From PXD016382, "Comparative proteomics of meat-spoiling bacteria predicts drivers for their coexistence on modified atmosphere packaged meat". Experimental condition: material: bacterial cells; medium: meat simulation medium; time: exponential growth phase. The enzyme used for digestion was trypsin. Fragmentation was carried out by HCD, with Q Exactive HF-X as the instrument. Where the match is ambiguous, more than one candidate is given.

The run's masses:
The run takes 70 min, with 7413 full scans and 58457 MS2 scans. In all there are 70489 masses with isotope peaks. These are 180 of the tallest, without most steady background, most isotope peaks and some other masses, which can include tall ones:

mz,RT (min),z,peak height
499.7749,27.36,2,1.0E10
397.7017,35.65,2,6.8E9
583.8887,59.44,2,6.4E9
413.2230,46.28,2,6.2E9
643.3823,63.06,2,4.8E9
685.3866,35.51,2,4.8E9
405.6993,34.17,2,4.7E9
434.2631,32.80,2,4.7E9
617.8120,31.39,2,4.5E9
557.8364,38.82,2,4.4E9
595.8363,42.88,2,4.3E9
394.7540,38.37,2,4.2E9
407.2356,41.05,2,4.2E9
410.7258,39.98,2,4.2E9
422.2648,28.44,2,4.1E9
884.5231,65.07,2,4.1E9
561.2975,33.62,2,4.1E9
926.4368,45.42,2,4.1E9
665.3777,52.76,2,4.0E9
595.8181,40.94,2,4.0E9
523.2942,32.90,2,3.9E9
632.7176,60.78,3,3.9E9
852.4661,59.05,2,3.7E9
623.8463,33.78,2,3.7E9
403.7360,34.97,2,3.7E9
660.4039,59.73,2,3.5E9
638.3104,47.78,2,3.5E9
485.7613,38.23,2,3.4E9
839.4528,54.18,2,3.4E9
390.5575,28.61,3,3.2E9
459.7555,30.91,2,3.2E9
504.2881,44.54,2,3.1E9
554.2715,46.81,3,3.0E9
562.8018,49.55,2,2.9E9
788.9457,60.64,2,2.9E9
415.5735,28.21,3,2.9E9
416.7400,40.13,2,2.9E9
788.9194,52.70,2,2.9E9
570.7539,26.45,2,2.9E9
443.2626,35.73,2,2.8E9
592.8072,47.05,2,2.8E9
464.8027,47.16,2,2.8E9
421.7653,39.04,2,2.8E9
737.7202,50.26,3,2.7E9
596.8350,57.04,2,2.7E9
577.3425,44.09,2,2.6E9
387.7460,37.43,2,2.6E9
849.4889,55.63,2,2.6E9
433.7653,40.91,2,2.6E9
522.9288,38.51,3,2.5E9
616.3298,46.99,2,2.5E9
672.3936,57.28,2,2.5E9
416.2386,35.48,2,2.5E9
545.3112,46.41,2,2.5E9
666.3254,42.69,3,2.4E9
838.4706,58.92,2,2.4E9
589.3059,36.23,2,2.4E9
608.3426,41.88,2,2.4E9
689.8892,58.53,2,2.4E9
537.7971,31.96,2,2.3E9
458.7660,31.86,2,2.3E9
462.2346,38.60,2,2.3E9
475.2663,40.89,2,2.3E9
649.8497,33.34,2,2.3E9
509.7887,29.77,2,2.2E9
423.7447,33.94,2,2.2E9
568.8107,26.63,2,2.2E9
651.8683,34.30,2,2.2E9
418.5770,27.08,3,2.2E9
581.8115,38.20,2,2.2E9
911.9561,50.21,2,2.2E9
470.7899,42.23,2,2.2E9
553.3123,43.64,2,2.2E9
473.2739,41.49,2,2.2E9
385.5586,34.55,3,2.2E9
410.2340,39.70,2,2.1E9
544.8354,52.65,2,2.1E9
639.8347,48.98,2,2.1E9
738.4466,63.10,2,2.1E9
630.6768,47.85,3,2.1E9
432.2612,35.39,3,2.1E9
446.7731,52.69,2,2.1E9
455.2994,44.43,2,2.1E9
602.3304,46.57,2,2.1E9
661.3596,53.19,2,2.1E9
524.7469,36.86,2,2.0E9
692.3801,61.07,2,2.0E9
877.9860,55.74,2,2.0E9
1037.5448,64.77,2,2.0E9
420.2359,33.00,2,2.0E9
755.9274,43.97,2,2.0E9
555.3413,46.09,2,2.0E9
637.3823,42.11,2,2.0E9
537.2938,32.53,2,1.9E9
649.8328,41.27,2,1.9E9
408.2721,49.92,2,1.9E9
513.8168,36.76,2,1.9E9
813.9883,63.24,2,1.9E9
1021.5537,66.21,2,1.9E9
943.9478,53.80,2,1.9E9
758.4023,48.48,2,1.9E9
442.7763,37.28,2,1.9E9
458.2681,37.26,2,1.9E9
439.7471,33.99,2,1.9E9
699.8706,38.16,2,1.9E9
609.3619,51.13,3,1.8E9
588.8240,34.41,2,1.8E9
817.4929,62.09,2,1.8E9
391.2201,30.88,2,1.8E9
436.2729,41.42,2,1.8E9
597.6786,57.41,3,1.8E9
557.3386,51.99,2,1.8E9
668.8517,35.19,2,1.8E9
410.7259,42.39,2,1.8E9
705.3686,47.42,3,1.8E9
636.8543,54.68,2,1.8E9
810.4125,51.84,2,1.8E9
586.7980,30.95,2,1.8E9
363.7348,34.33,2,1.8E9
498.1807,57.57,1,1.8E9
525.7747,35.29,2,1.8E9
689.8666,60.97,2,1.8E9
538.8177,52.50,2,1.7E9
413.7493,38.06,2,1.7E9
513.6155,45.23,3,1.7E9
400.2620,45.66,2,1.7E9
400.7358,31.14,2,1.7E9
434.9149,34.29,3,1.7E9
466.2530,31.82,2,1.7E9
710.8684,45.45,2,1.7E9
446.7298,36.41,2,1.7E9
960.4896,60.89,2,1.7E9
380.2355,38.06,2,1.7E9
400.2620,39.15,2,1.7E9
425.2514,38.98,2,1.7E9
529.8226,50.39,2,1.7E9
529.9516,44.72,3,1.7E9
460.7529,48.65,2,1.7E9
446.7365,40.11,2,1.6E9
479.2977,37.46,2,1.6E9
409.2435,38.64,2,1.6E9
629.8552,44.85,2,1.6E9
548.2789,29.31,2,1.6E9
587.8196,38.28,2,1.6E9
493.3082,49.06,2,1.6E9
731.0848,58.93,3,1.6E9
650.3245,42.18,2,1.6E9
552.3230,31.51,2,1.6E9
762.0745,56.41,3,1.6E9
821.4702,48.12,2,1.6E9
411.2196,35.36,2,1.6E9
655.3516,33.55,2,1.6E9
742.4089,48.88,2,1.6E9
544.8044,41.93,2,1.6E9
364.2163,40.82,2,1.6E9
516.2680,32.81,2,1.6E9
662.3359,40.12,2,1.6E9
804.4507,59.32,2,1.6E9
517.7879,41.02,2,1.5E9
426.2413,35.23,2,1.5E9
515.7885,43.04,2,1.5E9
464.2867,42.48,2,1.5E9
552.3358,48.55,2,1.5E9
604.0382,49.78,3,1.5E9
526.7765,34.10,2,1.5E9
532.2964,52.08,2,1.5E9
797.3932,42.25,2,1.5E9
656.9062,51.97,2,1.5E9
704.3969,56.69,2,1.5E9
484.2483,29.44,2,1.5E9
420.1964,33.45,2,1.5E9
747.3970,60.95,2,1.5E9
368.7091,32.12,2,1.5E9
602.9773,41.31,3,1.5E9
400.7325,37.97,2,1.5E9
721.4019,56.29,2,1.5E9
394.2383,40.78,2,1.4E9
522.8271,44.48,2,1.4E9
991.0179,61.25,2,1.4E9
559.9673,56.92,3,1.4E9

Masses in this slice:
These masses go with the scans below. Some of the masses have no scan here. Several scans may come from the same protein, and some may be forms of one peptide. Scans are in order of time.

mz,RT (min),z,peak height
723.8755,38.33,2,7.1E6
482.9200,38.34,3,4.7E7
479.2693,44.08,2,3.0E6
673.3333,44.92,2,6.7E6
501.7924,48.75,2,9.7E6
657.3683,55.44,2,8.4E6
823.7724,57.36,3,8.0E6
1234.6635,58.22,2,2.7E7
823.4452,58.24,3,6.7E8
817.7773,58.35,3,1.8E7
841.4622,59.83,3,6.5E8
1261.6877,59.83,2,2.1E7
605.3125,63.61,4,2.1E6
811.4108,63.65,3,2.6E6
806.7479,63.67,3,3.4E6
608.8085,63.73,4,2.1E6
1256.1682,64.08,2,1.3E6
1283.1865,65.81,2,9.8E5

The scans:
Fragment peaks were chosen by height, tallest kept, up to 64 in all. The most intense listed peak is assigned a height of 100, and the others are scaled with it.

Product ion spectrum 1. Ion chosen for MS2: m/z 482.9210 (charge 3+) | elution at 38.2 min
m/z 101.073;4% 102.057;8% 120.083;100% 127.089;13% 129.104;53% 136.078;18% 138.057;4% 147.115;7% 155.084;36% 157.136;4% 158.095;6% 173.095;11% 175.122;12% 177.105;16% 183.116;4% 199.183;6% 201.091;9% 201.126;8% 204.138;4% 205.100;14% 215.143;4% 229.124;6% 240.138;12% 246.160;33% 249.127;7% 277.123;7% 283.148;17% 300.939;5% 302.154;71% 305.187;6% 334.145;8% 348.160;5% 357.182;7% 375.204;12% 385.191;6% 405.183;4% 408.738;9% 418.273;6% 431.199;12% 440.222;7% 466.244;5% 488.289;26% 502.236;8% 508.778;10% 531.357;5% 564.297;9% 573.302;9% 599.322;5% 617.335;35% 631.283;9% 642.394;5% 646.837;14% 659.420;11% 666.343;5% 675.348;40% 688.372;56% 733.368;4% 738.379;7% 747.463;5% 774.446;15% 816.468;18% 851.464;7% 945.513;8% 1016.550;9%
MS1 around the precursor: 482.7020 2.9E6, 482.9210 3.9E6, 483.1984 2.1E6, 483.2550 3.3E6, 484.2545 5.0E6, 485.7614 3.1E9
Fragment ions: [(175.122, "y1"), (246.160, "y2"), (375.204, "y3"), (488.289, "y4"), (617.335, "y5"), (688.372, "y6"), (816.468, "y7"), (408.738, "y7 2+"), (945.513, "y8"), (1016.550, "y9"), (508.778, "y9 2+"), (573.302, "y10 2+"), (646.837, "y11 2+"), (675.348, "y12 2+"), (155.084, "b2"), (302.154, "b3"), (431.199, "b4"), (502.236, "b5"), (631.283, "b6"), (158.095, "y1-NH3"), (599.322, "y5-H2O"), (564.297, "y10-H2O 2+"), (666.343, "y12-H2O 2+"), (127.089, "a2"), (173.095, "internal EA-CO"), (177.105, "internal GF-CO"), (201.091, "internal EA"), (205.100, "internal GF"), (249.127, "internal FE-CO"), (277.123, "internal FE"), (334.145, "internal GFE"), (348.160, "internal FEA"), (405.183, "internal GFEA"), (102.057, "immonium E"), (120.083, "immonium F")]
Candidates:
1. PGFEAEKAELEAR [99%]
Source protein: Glucose-6-phosphate isomerase (pgi, A0A1D2LA04)

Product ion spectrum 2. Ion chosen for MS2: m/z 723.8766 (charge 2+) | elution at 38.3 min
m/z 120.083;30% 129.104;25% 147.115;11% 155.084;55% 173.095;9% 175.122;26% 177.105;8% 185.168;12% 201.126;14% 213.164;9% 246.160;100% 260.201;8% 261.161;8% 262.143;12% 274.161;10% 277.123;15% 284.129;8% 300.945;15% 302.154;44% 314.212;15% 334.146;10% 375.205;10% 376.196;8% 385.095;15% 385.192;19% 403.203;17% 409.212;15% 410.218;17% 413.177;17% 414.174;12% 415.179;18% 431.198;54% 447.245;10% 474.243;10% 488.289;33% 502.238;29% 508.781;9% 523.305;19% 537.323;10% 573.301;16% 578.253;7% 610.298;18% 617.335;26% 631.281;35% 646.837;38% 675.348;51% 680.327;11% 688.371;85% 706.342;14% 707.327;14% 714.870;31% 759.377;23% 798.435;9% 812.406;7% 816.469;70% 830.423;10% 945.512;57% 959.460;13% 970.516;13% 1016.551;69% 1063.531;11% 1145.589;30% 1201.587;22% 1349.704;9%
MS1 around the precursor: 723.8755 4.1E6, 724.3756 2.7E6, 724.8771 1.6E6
The same neutral mass as scan 1, in a different charge state and at about the same time. Shared peaks include that scan's y6, y7, y8, y9, y9 2+, y10 2+, y11 2+ and y12 2+.
Fragment ions: [(175.122, "y1"), (246.160, "y2"), (375.205, "y3"), (488.289, "y4"), (617.335, "y5"), (688.371, "y6"), (816.469, "y7"), (945.512, "y8"), (1016.551, "y9"), (508.781, "y9 2+"), (1145.589, "y10"), (573.301, "y10 2+"), (646.837, "y11 2+"), (675.348, "y12 2+"), (155.084, "b2"), (302.154, "b3"), (431.198, "b4"), (502.238, "b5"), (631.281, "b6"), (759.377, "b7"), (830.423, "b8"), (959.460, "b9"), (1201.587, "b11"), (812.406, "b8-H2O"), (274.161, "a3"), (403.203, "a4"), (474.243, "a5"), (714.870, "p-H2O 2+"), (277.123, "internal FE"), (334.146, "internal GFE"), (120.083, "immonium F")]
Candidates:
1. PGFEAEKAELEAR [99%]
Source protein: Glucose-6-phosphate isomerase (pgi, A0A1D2LA04)

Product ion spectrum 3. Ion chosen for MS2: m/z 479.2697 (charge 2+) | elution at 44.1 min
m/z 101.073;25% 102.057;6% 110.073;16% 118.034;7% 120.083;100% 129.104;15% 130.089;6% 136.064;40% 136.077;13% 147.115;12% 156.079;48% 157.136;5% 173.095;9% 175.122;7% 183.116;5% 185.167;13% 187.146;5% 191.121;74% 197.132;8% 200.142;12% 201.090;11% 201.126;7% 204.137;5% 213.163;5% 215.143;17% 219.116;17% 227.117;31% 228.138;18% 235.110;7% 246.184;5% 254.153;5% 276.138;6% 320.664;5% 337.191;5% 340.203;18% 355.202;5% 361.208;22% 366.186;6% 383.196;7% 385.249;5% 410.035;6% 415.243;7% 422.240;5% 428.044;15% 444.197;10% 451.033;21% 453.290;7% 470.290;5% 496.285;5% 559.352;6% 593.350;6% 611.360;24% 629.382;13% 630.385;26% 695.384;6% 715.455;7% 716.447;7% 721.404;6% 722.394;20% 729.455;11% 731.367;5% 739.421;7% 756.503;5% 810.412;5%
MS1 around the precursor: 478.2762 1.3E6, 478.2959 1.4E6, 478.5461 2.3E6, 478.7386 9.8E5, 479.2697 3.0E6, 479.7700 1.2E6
Fragment ions: [(156.079, "y1"), (227.117, "y2"), (340.203, "y3"), (453.290, "y4"), (611.360, "y6"), (739.421, "y7"), (219.116, "b2"), (593.350, "y6-H2O"), (721.404, "y7-H2O"), (722.394, "y7-NH3"), (361.208, "y7-H2O 2+"), (191.121, "a2"), (187.146, "internal TL-CO"), (197.132, "internal TL-H2O"), (215.143, "internal TL"), (276.138, "internal FQ"), (385.249, "internal GTLL"), (101.073, "immonium Q"), (110.073, "immonium H"), (120.083, "immonium F")]
Candidates:
1. AFQGTLLAH [99%]
Source protein: Glucose-6-phosphate isomerase (pgi, A0A1D2LA04)

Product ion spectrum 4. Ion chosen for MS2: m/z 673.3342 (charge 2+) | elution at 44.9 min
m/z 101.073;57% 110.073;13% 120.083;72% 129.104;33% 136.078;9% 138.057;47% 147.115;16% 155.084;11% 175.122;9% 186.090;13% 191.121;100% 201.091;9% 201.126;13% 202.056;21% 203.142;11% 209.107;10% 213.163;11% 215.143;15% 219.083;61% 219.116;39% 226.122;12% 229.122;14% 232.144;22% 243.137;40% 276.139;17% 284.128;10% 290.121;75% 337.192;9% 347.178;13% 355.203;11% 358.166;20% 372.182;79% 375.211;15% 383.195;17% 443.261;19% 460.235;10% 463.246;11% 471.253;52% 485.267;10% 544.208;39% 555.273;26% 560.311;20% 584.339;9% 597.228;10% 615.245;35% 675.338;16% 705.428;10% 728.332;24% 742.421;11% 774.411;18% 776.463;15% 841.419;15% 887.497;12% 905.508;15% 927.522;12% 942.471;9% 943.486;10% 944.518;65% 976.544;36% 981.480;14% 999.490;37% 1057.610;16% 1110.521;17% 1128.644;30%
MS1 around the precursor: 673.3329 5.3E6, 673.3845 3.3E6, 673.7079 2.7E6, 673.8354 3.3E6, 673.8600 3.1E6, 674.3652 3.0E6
Relative to scan 3, the neutral mass is about 388.13 Da heavier. Recurring here: scan 3's b2. Shifted by that mass: scan 3's y1 to 544.208 (y5 here), y2 to 615.245 (y6 here), y3 to 728.332 (y7 here), y4 to 841.419 (y8 here), y6 to 999.490 (y10 here).
Fragment ions: [(544.208, "y5"), (615.245, "y6"), (728.332, "y7"), (841.419, "y8"), (942.471, "y9"), (999.490, "y10"), (219.116, "b2"), (347.178, "b3"), (981.480, "y10-H2O"), (1110.521, "y11-NH3"), (555.273, "y11-H2O 2+"), (191.121, "a2"), (101.073, "immonium Q"), (110.073, "immonium H"), (120.083, "immonium F")]
Candidates:
1. AFQGTLLAHTDGD [99%]
Source protein: Glucose-6-phosphate isomerase (pgi, A0A1D2LA04)

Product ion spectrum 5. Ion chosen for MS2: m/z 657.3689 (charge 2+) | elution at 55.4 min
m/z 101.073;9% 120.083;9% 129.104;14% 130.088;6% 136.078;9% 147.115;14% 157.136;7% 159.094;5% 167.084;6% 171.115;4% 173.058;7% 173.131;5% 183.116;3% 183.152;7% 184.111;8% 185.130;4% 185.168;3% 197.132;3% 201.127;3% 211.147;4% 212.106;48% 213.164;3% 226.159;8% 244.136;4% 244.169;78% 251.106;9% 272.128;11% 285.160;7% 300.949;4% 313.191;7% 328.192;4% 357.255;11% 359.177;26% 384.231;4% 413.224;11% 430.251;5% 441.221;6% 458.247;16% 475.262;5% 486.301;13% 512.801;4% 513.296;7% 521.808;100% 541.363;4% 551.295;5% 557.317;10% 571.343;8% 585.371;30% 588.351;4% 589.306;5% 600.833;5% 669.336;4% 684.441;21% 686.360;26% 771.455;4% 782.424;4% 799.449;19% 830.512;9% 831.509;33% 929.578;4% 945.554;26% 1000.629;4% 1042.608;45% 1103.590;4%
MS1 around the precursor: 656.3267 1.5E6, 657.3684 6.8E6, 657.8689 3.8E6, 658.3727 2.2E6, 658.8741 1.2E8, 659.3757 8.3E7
Fragment ions: [(147.115, "y1"), (244.169, "y2"), (357.255, "y3"), (486.301, "y4"), (585.371, "y5"), (684.441, "y6"), (831.509, "y7"), (945.554, "y8"), (1042.608, "y9"), (521.808, "y9 2+"), (571.343, "y10 2+"), (173.058, "b2"), (272.128, "b3"), (129.104, "y1-H2O"), (130.088, "y1-NH3"), (226.159, "y2-H2O"), (512.801, "y9-H2O 2+"), (513.296, "y9-NH3 2+"), (244.136, "a3"), (183.152, "internal IP-CO"), (184.111, "internal PN-CO"), (197.132, "internal VP"), (211.147, "internal IP"), (212.106, "internal PN"), (328.192, "internal VVE"), (359.177, "internal PNF"), (458.247, "internal VPNF"), (475.262, "internal FVVE"), (557.317, "internal PNFVV"), (686.360, "internal PNFVVE"), (120.083, "immonium F")]
Candidates:
1. GDVPNFVVEIPK [99%]
Source protein: Glucose-6-phosphate isomerase (pgi, A0A1D2LA04)

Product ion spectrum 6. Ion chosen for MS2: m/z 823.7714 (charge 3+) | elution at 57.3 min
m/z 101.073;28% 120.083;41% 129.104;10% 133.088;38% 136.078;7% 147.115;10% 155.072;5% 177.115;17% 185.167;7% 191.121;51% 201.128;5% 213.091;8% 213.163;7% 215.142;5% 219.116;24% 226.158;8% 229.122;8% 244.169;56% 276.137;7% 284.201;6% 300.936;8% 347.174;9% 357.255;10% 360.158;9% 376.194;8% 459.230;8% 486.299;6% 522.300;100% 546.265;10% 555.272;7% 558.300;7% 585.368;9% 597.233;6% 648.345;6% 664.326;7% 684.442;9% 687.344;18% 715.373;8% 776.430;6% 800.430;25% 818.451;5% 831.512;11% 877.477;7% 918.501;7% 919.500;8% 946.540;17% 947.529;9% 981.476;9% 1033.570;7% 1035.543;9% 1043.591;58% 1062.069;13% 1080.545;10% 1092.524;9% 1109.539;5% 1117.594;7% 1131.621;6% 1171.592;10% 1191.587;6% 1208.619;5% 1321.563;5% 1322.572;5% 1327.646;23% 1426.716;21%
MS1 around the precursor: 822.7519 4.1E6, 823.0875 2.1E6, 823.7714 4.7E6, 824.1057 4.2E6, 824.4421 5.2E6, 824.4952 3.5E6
Compared with scan 5, this peptide measures about 1155.57 Da heavier. The peaks in common include that scan's y1, y2, y3, y4, y5, y6 and y7.
Fragment ions: [(147.115, "y1"), (244.169, "y2"), (357.255, "y3"), (486.299, "y4"), (585.368, "y5"), (684.442, "y6"), (831.512, "y7"), (946.540, "y8"), (1043.591, "y9"), (522.300, "y9 2+"), (715.373, "y13 2+"), (1062.069, "y20 2+"), (219.116, "b2"), (347.174, "b3"), (1327.646, "b13"), (664.326, "b13 2+"), (1426.716, "b14"), (129.104, "y1-H2O"), (226.158, "y2-H2O"), (1117.594, "y21-NH3 2+"), (191.121, "a2"), (201.128, "internal VE-CO"), (213.091, "internal PN[+0.9840]"), (215.142, "internal TL"), (229.122, "internal VE"), (276.137, "internal FQ"), (360.158, "internal PN[+0.9840]F"), (459.230, "internal VPN[+0.9840]F"), (558.300, "internal PN[+0.9840]FVV"), (687.344, "internal PN[+0.9840]FVVE"), (101.073, "immonium Q"), (120.083, "immonium F")]
Candidates:
1. AFQGTLLAHTDGDVPN[+0.9840]FVVEIPK [99%]
Source protein: Glucose-6-phosphate isomerase (pgi, A0A1D2LA04)

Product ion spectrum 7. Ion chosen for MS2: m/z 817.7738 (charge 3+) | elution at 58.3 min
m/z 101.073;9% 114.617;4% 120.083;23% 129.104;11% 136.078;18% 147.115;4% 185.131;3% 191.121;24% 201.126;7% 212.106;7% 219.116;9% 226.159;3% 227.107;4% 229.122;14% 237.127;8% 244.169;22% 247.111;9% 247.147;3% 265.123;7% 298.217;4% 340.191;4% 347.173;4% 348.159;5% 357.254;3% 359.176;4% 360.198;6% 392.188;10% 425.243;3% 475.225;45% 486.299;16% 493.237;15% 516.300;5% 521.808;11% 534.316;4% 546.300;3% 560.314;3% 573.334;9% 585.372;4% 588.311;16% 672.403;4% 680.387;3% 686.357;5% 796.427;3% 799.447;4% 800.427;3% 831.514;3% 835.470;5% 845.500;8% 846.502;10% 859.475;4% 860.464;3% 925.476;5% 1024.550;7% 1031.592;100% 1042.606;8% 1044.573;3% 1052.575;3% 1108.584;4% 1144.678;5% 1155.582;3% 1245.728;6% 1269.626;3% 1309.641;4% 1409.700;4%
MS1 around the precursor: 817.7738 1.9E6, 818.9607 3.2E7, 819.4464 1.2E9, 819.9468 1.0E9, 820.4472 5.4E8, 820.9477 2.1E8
Fragment ions: nothing assigned
Candidates: no peptide assigned

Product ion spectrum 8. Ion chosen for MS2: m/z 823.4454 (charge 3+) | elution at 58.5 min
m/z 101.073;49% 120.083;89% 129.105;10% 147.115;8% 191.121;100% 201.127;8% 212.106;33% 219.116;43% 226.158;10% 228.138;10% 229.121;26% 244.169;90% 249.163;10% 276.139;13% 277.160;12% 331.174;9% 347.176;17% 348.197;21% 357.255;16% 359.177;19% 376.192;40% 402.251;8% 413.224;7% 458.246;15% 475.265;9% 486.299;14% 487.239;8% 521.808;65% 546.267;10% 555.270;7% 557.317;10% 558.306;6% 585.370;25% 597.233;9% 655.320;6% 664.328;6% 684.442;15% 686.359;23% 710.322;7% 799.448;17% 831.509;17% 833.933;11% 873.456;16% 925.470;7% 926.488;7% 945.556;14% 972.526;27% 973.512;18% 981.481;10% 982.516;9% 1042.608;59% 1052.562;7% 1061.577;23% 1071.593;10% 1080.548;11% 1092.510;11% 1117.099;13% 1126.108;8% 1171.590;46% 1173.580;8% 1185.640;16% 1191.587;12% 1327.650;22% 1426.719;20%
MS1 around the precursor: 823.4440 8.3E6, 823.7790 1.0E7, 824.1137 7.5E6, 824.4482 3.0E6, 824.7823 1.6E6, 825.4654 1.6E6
Compared with scan 6, the neutral mass is about 0.98 Da lighter. Recurring here: scan 6's b14, y1, y2, y3, y4, y5, y6 and y7. Shifted by that mass, divided by the ion's charge: scan 6's y8 to 945.556, y9 to 1042.608, y9 2+ to 521.808, y20 2+ to 1061.577.
Fragment ions: [(147.115, "y1"), (244.169, "y2"), (357.255, "y3"), (486.299, "y4"), (585.370, "y5"), (684.442, "y6"), (831.509, "y7"), (945.556, "y8"), (1042.608, "y9"), (521.808, "y9 2+"), (833.933, "y15 2+"), (1061.577, "y20 2+"), (219.116, "b2"), (347.176, "b3"), (1327.650, "b13"), (664.328, "b13 2+"), (1426.719, "b14"), (129.105, "y1-H2O"), (226.158, "y2-H2O"), (1117.099, "y21-NH3 2+"), (487.239, "b5-H2O"), (655.320, "b13-H2O 2+"), (191.121, "a2"), (201.127, "internal VE-CO"), (212.106, "internal PN"), (229.121, "internal VE"), (276.139, "internal FQ"), (359.177, "internal PNF"), (458.246, "internal VPNF"), (475.265, "internal FVVE"), (557.317, "internal PNFVV"), (686.359, "internal PNFVVE"), (101.073, "immonium Q"), (120.083, "immonium F")]
Candidates:
1. AFQGTLLAHTDGDVPNFVVEIPK [99%]
Source protein: Glucose-6-phosphate isomerase (pgi, A0A1D2LA04)

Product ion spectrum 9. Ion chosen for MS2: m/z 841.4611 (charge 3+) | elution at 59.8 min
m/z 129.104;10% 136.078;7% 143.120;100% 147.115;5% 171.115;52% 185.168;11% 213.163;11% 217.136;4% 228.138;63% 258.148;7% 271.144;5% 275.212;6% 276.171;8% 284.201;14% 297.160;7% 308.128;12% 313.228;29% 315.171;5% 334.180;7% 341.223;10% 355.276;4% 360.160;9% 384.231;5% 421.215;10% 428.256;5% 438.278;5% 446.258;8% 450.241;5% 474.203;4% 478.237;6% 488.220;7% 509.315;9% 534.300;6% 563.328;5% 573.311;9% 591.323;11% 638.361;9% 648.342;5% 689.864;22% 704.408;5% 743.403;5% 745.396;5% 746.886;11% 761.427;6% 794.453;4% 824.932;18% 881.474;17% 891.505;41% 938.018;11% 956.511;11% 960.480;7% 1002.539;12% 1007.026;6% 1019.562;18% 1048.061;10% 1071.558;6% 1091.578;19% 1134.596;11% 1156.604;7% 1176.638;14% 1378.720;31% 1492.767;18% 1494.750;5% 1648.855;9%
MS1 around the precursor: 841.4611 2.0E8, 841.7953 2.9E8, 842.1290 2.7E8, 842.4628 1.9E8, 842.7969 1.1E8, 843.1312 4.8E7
Fragment ions: [(147.115, "y1"), (275.212, "y2"), (438.278, "y3"), (509.315, "y4"), (638.361, "y5"), (794.453, "y7"), (891.505, "y8"), (446.258, "y8 2+"), (1019.562, "y9"), (1134.596, "y10"), (1378.720, "y12"), (689.864, "y12 2+"), (1492.767, "y13"), (746.886, "y13 2+"), (1648.855, "y15"), (824.932, "y15 2+"), (881.474, "y16 2+"), (938.018, "y17 2+"), (1048.061, "y19 2+"), (1091.578, "y20 2+"), (1176.638, "y22 2+"), (171.115, "b2"), (228.138, "b3"), (341.223, "b4"), (428.256, "b5"), (648.342, "b7"), (761.427, "b8"), (129.104, "y1-H2O"), (1002.539, "y9-NH3"), (143.120, "a2"), (313.228, "a4"), (258.148, "internal GLS"), (271.144, "internal GVN"), (284.201, "internal LLG"), (308.128, "internal SGY"), (315.171, "internal GLSG"), (334.180, "internal GYL"), (360.160, "internal PFD"), (384.231, "internal LGVN"), (421.215, "internal LSGY"), (474.203, "internal NPFD"), (488.220, "internal PFDQ"), (136.078, "immonium Y")]
Candidates:
1. AVGLSGYLLGVNPFDQPGVEAYKK [98%]
Source protein: Glucose-6-phosphate isomerase (pgi, A0A1D2LA04)

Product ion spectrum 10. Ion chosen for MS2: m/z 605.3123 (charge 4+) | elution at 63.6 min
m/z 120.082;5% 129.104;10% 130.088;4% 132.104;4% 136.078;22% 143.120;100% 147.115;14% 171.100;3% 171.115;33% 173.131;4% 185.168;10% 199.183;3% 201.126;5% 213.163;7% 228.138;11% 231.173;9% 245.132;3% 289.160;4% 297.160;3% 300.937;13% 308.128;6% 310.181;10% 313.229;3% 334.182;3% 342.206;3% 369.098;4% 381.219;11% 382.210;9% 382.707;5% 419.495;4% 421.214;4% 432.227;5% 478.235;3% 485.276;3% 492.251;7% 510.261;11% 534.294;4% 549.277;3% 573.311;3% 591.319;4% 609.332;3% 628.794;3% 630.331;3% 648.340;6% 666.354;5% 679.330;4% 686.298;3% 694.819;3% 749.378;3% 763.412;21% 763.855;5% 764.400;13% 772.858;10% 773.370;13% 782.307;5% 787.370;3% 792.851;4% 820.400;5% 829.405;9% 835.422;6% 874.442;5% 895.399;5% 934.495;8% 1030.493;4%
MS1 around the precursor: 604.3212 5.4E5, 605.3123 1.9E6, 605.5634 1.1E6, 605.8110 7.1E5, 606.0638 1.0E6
Against scan 9, the neutral mass is about 104.14 Da lighter. The peaks in common include that scan's b2, b3, b7 and y1. Moved by the same mass, divided by the ion's charge: scan 9's y13 2+ to 694.819 (y12 2+ here), y15 2+ to 772.858 (y14 2+ here), y16 2+ to 829.405 (y15 2+ here).
Fragment ions: [(147.115, "y1"), (310.181, "y2"), (381.219, "y3"), (510.261, "y4"), (609.332, "y5"), (666.354, "y6"), (763.412, "y7"), (382.210, "y7 2+"), (694.819, "y12 2+"), (772.858, "y14 2+"), (829.405, "y15 2+"), (171.115, "b2"), (228.138, "b3"), (485.276, "b6"), (648.340, "b7"), (129.104, "y1-H2O"), (130.088, "y1-NH3"), (492.251, "y4-H2O"), (591.319, "y5-H2O"), (874.442, "y8-NH3"), (628.794, "y11-H2O 2+"), (686.298, "y12-NH3 2+"), (763.855, "y14-H2O 2+"), (820.400, "y15-H2O 2+"), (1030.493, "y19-H2O 2+"), (630.331, "b7-H2O"), (143.120, "a2"), (173.131, "internal LS-CO"), (201.126, "internal LS"), (245.132, "internal PF"), (308.128, "internal SGY"), (334.182, "internal GYL"), (421.214, "internal LSGY"), (120.082, "immonium F"), (136.078, "immonium Y")]
Candidates:
1. AVGLSGYLLGVNPFDQPGVEAYK plus an aluminium ion in place of three protons (+23.958 Da), site not determined [90%]
Source protein: Glucose-6-phosphate isomerase (pgi, A0A1D2LA04)

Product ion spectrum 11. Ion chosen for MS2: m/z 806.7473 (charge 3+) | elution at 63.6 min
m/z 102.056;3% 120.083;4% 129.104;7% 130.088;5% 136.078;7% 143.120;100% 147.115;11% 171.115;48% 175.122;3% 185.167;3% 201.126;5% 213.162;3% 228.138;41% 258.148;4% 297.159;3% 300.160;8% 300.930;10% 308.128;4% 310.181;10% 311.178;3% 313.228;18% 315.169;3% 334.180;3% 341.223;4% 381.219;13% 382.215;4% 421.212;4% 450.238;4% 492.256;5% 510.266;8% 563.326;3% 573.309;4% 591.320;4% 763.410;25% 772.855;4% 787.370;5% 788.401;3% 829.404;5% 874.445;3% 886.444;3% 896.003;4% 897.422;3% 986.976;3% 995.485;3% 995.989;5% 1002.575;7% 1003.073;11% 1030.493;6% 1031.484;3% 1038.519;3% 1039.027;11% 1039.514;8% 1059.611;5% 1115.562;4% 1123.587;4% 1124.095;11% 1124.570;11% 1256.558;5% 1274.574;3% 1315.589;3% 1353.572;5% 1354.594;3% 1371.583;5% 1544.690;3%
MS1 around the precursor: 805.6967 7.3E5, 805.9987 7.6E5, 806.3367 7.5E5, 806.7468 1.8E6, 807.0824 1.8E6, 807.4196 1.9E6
Same neutral mass as scan 10, at another charge and at about the same time. Recurring here: that scan's b3, y1, y2, y3, y4, y7, y14 2+ and y15 2+.
Fragment ions: [(147.115, "y1"), (310.181, "y2"), (381.219, "y3"), (510.266, "y4"), (763.410, "y7"), (1274.574, "y11"), (772.855, "y14 2+"), (829.404, "y15 2+"), (995.989, "y18 2+"), (1039.514, "y19 2+"), (1124.570, "y21 2+"), (171.115, "b2"), (228.138, "b3"), (341.223, "b4"), (129.104, "y1-H2O"), (130.088, "y1-NH3"), (492.256, "y4-H2O"), (591.320, "y5-H2O"), (874.445, "y8-NH3"), (1256.558, "y11-H2O"), (986.976, "y18-H2O 2+"), (1030.493, "y19-H2O 2+"), (1115.562, "y21-H2O 2+"), (143.120, "a2"), (313.228, "a4"), (201.126, "internal LS"), (258.148, "internal GLS"), (300.160, "internal VEA"), (308.128, "internal SGY"), (311.178, "internal VNP"), (315.169, "internal GLSG"), (334.180, "internal GYL"), (382.215, "internal QPGV"), (421.212, "internal LSGY"), (102.056, "immonium E"), (120.083, "immonium F"), (136.078, "immonium Y")]
Candidates:
1. AVGLSGYLLGVNPFDQPGVEAYK plus an aluminium ion in place of three protons (+23.958 Da), site not determined [90%]
Source protein: Glucose-6-phosphate isomerase (pgi, A0A1D2LA04)

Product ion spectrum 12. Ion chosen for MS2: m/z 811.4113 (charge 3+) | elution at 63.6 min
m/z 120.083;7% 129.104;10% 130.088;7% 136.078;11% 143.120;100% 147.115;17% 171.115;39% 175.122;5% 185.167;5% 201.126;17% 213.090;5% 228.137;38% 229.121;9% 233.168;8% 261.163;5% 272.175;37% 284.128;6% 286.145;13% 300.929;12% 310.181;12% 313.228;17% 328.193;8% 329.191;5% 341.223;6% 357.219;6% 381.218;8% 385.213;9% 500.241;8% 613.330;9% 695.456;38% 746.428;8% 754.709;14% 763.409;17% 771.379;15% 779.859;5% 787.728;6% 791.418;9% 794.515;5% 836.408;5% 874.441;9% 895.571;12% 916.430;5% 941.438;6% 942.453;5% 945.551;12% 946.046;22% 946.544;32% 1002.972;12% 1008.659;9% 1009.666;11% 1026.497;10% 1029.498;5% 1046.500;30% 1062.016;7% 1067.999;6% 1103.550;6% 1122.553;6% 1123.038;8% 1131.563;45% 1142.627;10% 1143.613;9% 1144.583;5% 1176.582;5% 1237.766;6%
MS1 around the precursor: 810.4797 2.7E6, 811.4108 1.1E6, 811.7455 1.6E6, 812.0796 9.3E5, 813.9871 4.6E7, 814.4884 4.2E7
Fragment ions: [(147.115, "y1"), (310.181, "y2"), (381.218, "y3"), (763.409, "y7"), (779.859, "y14 2+"), (1046.500, "y19 2+"), (1131.563, "y21 2+"), (754.709, "y21 3+"), (787.728, "y22 3+"), (171.115, "b2"), (228.137, "b3"), (341.223, "b4"), (129.104, "y1-H2O"), (130.088, "y1-NH3"), (874.441, "y8-NH3"), (1122.553, "y21-H2O 2+"), (1123.038, "y21-NH3 2+"), (143.120, "a2"), (313.228, "a4"), (201.126, "internal LS"), (229.121, "internal VE"), (286.145, "internal GVE"), (357.219, "internal VGLS"), (120.083, "immonium F"), (136.078, "immonium Y")]
Candidates:
1. AVGLSGYLLGVNPFDQPGVEAYK with a calcium ion in place of two protons (+37.947 Da); the site is not settled [40%]
Source protein: Glucose-6-phosphate isomerase (pgi, A0A1D2LA04), if the peptide is right

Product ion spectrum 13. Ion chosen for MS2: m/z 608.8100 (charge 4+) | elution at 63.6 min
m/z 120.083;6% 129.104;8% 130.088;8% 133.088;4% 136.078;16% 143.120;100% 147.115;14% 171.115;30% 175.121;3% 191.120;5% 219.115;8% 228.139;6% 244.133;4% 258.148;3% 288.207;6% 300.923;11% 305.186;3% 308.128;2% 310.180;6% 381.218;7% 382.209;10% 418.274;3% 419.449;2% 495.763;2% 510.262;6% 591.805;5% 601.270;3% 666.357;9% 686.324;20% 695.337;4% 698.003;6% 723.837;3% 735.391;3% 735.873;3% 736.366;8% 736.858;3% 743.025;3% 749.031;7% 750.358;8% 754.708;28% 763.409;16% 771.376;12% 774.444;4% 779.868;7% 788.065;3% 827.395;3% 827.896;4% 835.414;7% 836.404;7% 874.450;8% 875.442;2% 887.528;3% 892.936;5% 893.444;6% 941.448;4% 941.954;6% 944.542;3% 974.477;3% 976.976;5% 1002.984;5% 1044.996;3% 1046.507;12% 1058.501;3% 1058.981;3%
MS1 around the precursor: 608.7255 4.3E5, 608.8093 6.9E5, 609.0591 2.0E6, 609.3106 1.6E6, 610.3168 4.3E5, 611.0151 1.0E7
Relative to scan 10, the neutral mass is about 13.99 Da heavier. Shared peaks include scan 10's b3, y1, y2, y3, y4, y6, y7 and y7 2+. Moved by the same mass, divided by the ion's charge: that scan's y15 2+ to 836.404.
Fragment ions: [(147.115, "y1"), (310.180, "y2"), (381.218, "y3"), (510.262, "y4"), (666.357, "y6"), (763.409, "y7"), (382.209, "y7 2+"), (836.404, "y15 2+"), (892.936, "y16 2+"), (974.477, "y17 2+"), (1002.984, "y18 2+"), (1046.507, "y19 2+"), (171.115, "b2"), (228.139, "b3"), (129.104, "y1-H2O"), (130.088, "y1-NH3"), (874.450, "y8-NH3"), (827.395, "y15-H2O 2+"), (827.896, "y15-NH3 2+"), (143.120, "a2"), (258.148, "internal GLS"), (308.128, "internal SGY"), (120.083, "immonium F"), (136.078, "immonium Y"), (893.444, "y16 2+ 13C")]
Candidates:
1. AVGLSGYLLGVNPFDQPGVEAYK and a calcium ion in place of two protons (+37.947 Da), position not fixed by the fragments [90%]
Source protein: Glucose-6-phosphate isomerase (pgi, A0A1D2LA04)

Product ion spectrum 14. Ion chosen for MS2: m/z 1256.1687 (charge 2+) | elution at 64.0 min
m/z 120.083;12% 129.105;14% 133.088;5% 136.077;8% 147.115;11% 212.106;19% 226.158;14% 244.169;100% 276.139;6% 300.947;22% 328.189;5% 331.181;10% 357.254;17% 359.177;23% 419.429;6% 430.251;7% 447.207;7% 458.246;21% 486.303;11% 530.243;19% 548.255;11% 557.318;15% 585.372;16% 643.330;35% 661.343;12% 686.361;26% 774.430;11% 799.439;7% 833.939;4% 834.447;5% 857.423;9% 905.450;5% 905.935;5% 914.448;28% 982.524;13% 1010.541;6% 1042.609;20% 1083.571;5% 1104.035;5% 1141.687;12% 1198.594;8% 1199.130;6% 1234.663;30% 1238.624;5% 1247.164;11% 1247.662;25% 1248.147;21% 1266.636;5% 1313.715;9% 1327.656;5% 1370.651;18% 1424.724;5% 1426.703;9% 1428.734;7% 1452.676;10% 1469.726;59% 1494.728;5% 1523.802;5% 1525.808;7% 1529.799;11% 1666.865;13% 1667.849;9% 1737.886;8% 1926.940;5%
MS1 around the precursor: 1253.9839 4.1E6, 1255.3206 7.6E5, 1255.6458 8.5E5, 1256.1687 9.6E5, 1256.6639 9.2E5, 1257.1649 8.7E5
Against scan 8, this peptide measures about 43.01 Da heavier. The peaks in common include that scan's y1, y2, y3, y4, y5, y9 and y15 2+. Moved by the same mass: scan 8's b13 to 1370.651, b14 to 1469.726.
Fragment ions: [(147.115, "y1"), (244.169, "y2"), (357.254, "y3"), (486.303, "y4"), (585.372, "y5"), (1042.609, "y9"), (1141.687, "y10"), (1313.715, "y12"), (1428.734, "y13"), (1529.799, "y14"), (1666.865, "y15"), (833.939, "y15 2+"), (1737.886, "y16"), (1199.130, "y22 2+"), (447.207, "b4"), (548.255, "b5"), (661.343, "b6"), (774.430, "b7"), (982.524, "b9"), (1083.571, "b10"), (1198.594, "b11"), (1370.651, "b13"), (1469.726, "b14"), (914.448, "b17 2+"), (1926.940, "b18"), (129.105, "y1-H2O"), (226.158, "y2-H2O"), (530.243, "b5-H2O"), (643.330, "b6-H2O"), (1452.676, "b14-NH3"), (905.450, "b17-H2O 2+"), (905.935, "b17-NH3 2+"), (1247.164, "p-H2O 2+"), (1247.662, "p-NH3 2+"), (212.106, "internal PN"), (276.139, "internal FQ"), (328.189, "internal VVE"), (359.177, "internal PNF"), (458.246, "internal VPNF"), (557.318, "internal PNFVV"), (686.361, "internal PNFVVE"), (120.083, "immonium F"), (834.447, "y15 2+ 13C")]
Candidates:
1. [+43.0058]-AFQGTLLAHTDGDVPNFVVEIPK [80%]
Source protein: Glucose-6-phosphate isomerase (pgi, A0A1D2LA04), if the peptide is right

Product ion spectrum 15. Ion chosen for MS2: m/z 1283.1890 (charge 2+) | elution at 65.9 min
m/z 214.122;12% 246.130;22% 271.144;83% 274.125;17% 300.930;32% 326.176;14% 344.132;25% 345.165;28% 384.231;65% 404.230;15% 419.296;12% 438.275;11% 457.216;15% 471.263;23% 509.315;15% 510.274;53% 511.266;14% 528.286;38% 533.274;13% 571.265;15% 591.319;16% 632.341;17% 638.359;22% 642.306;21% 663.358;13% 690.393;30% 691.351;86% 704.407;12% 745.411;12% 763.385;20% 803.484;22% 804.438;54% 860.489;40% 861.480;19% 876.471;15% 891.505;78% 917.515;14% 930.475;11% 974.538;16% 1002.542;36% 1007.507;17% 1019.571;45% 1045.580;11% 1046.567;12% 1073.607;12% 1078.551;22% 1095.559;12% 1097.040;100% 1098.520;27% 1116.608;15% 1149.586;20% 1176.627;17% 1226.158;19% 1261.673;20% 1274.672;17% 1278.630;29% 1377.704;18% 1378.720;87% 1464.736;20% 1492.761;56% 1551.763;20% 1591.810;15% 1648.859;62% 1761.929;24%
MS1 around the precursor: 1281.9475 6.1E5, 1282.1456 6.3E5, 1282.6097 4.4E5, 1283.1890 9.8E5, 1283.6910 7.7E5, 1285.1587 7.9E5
Relative to scan 9, this peptide measures about 43.00 Da heavier. The peaks in common include that scan's y4, y5, y8, y9, y12, y13, y15 and y22 2+. Moved by the same mass: scan 9's b2 to 214.122, b3 to 271.144, b4 to 384.231, b5 to 471.263, b7 to 691.351.
Fragment ions: [(438.275, "y3"), (509.315, "y4"), (638.359, "y5"), (891.505, "y8"), (1019.571, "y9"), (1378.720, "y12"), (1492.761, "y13"), (1591.810, "y14"), (1648.859, "y15"), (1761.929, "y16"), (1176.627, "y22 2+"), (1226.158, "y23 2+"), (214.122, "b2"), (271.144, "b3"), (384.231, "b4"), (471.263, "b5"), (528.286, "b6"), (691.351, "b7"), (804.438, "b8"), (917.515, "b9"), (974.538, "b10"), (1073.607, "b11"), (1002.542, "y9-NH3"), (510.274, "b6-H2O"), (663.358, "a7"), (1274.672, "p-NH3 2+")]
Candidates:
1. [+43.0058]-AVGLSGYLLGVNPFDQPGVEAYKK [90%]
Source protein: Glucose-6-phosphate isomerase (pgi, A0A1D2LA04)

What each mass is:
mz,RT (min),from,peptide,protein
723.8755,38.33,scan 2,PGFEAEKAELEAR,pgi
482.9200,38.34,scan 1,PGFEAEKAELEAR,pgi
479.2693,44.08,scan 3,AFQGTLLAH,pgi
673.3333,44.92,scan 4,AFQGTLLAHTDGD,pgi
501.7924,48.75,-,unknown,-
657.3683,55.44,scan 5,GDVPNFVVEIPK,pgi
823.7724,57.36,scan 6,AFQGTLLAHTDGDVPN[+0.9840]FVVEIPK,pgi
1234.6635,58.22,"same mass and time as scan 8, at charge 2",AFQGTLLAHTDGDVPNFVVEIPK,pgi
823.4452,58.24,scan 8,AFQGTLLAHTDGDVPNFVVEIPK,pgi
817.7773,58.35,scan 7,unknown,-
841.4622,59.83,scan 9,AVGLSGYLLGVNPFDQPGVEAYKK,pgi
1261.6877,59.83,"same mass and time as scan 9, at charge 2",AVGLSGYLLGVNPFDQPGVEAYKK,pgi
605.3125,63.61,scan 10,AVGLSGYLLGVNPFDQPGVEAYK with an aluminium ion in place of three protons (+23.958 Da); the site is not settled,pgi
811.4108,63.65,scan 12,"AVGLSGYLLGVNPFDQPGVEAYK and a calcium ion in place of two protons (+37.947 Da), position not fixed by the fragments (only a guess)","pgi, if the peptide is right"
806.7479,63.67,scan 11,"AVGLSGYLLGVNPFDQPGVEAYK plus an aluminium ion in place of three protons (+23.958 Da), site not determined",pgi
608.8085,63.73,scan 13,AVGLSGYLLGVNPFDQPGVEAYK + a calcium ion in place of two protons (+37.947 Da) (site open),pgi
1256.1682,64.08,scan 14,[+43.0058]-AFQGTLLAHTDGDVPNFVVEIPK (uncertain),"pgi, if the peptide is right"
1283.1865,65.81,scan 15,[+43.0058]-AVGLSGYLLGVNPFDQPGVEAYKK,pgi

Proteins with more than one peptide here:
- Scans 1, 2, 3, 4, 5, 6, 8, 9, 10, 11, 13 and 15: 7 peptides of Glucose-6-phosphate isomerase (pgi, A0A1D2LA04). These scans cover residues 365-387, 403-426 and 435-447 of its 450 residues. Scans 12 and 14 may belong here too.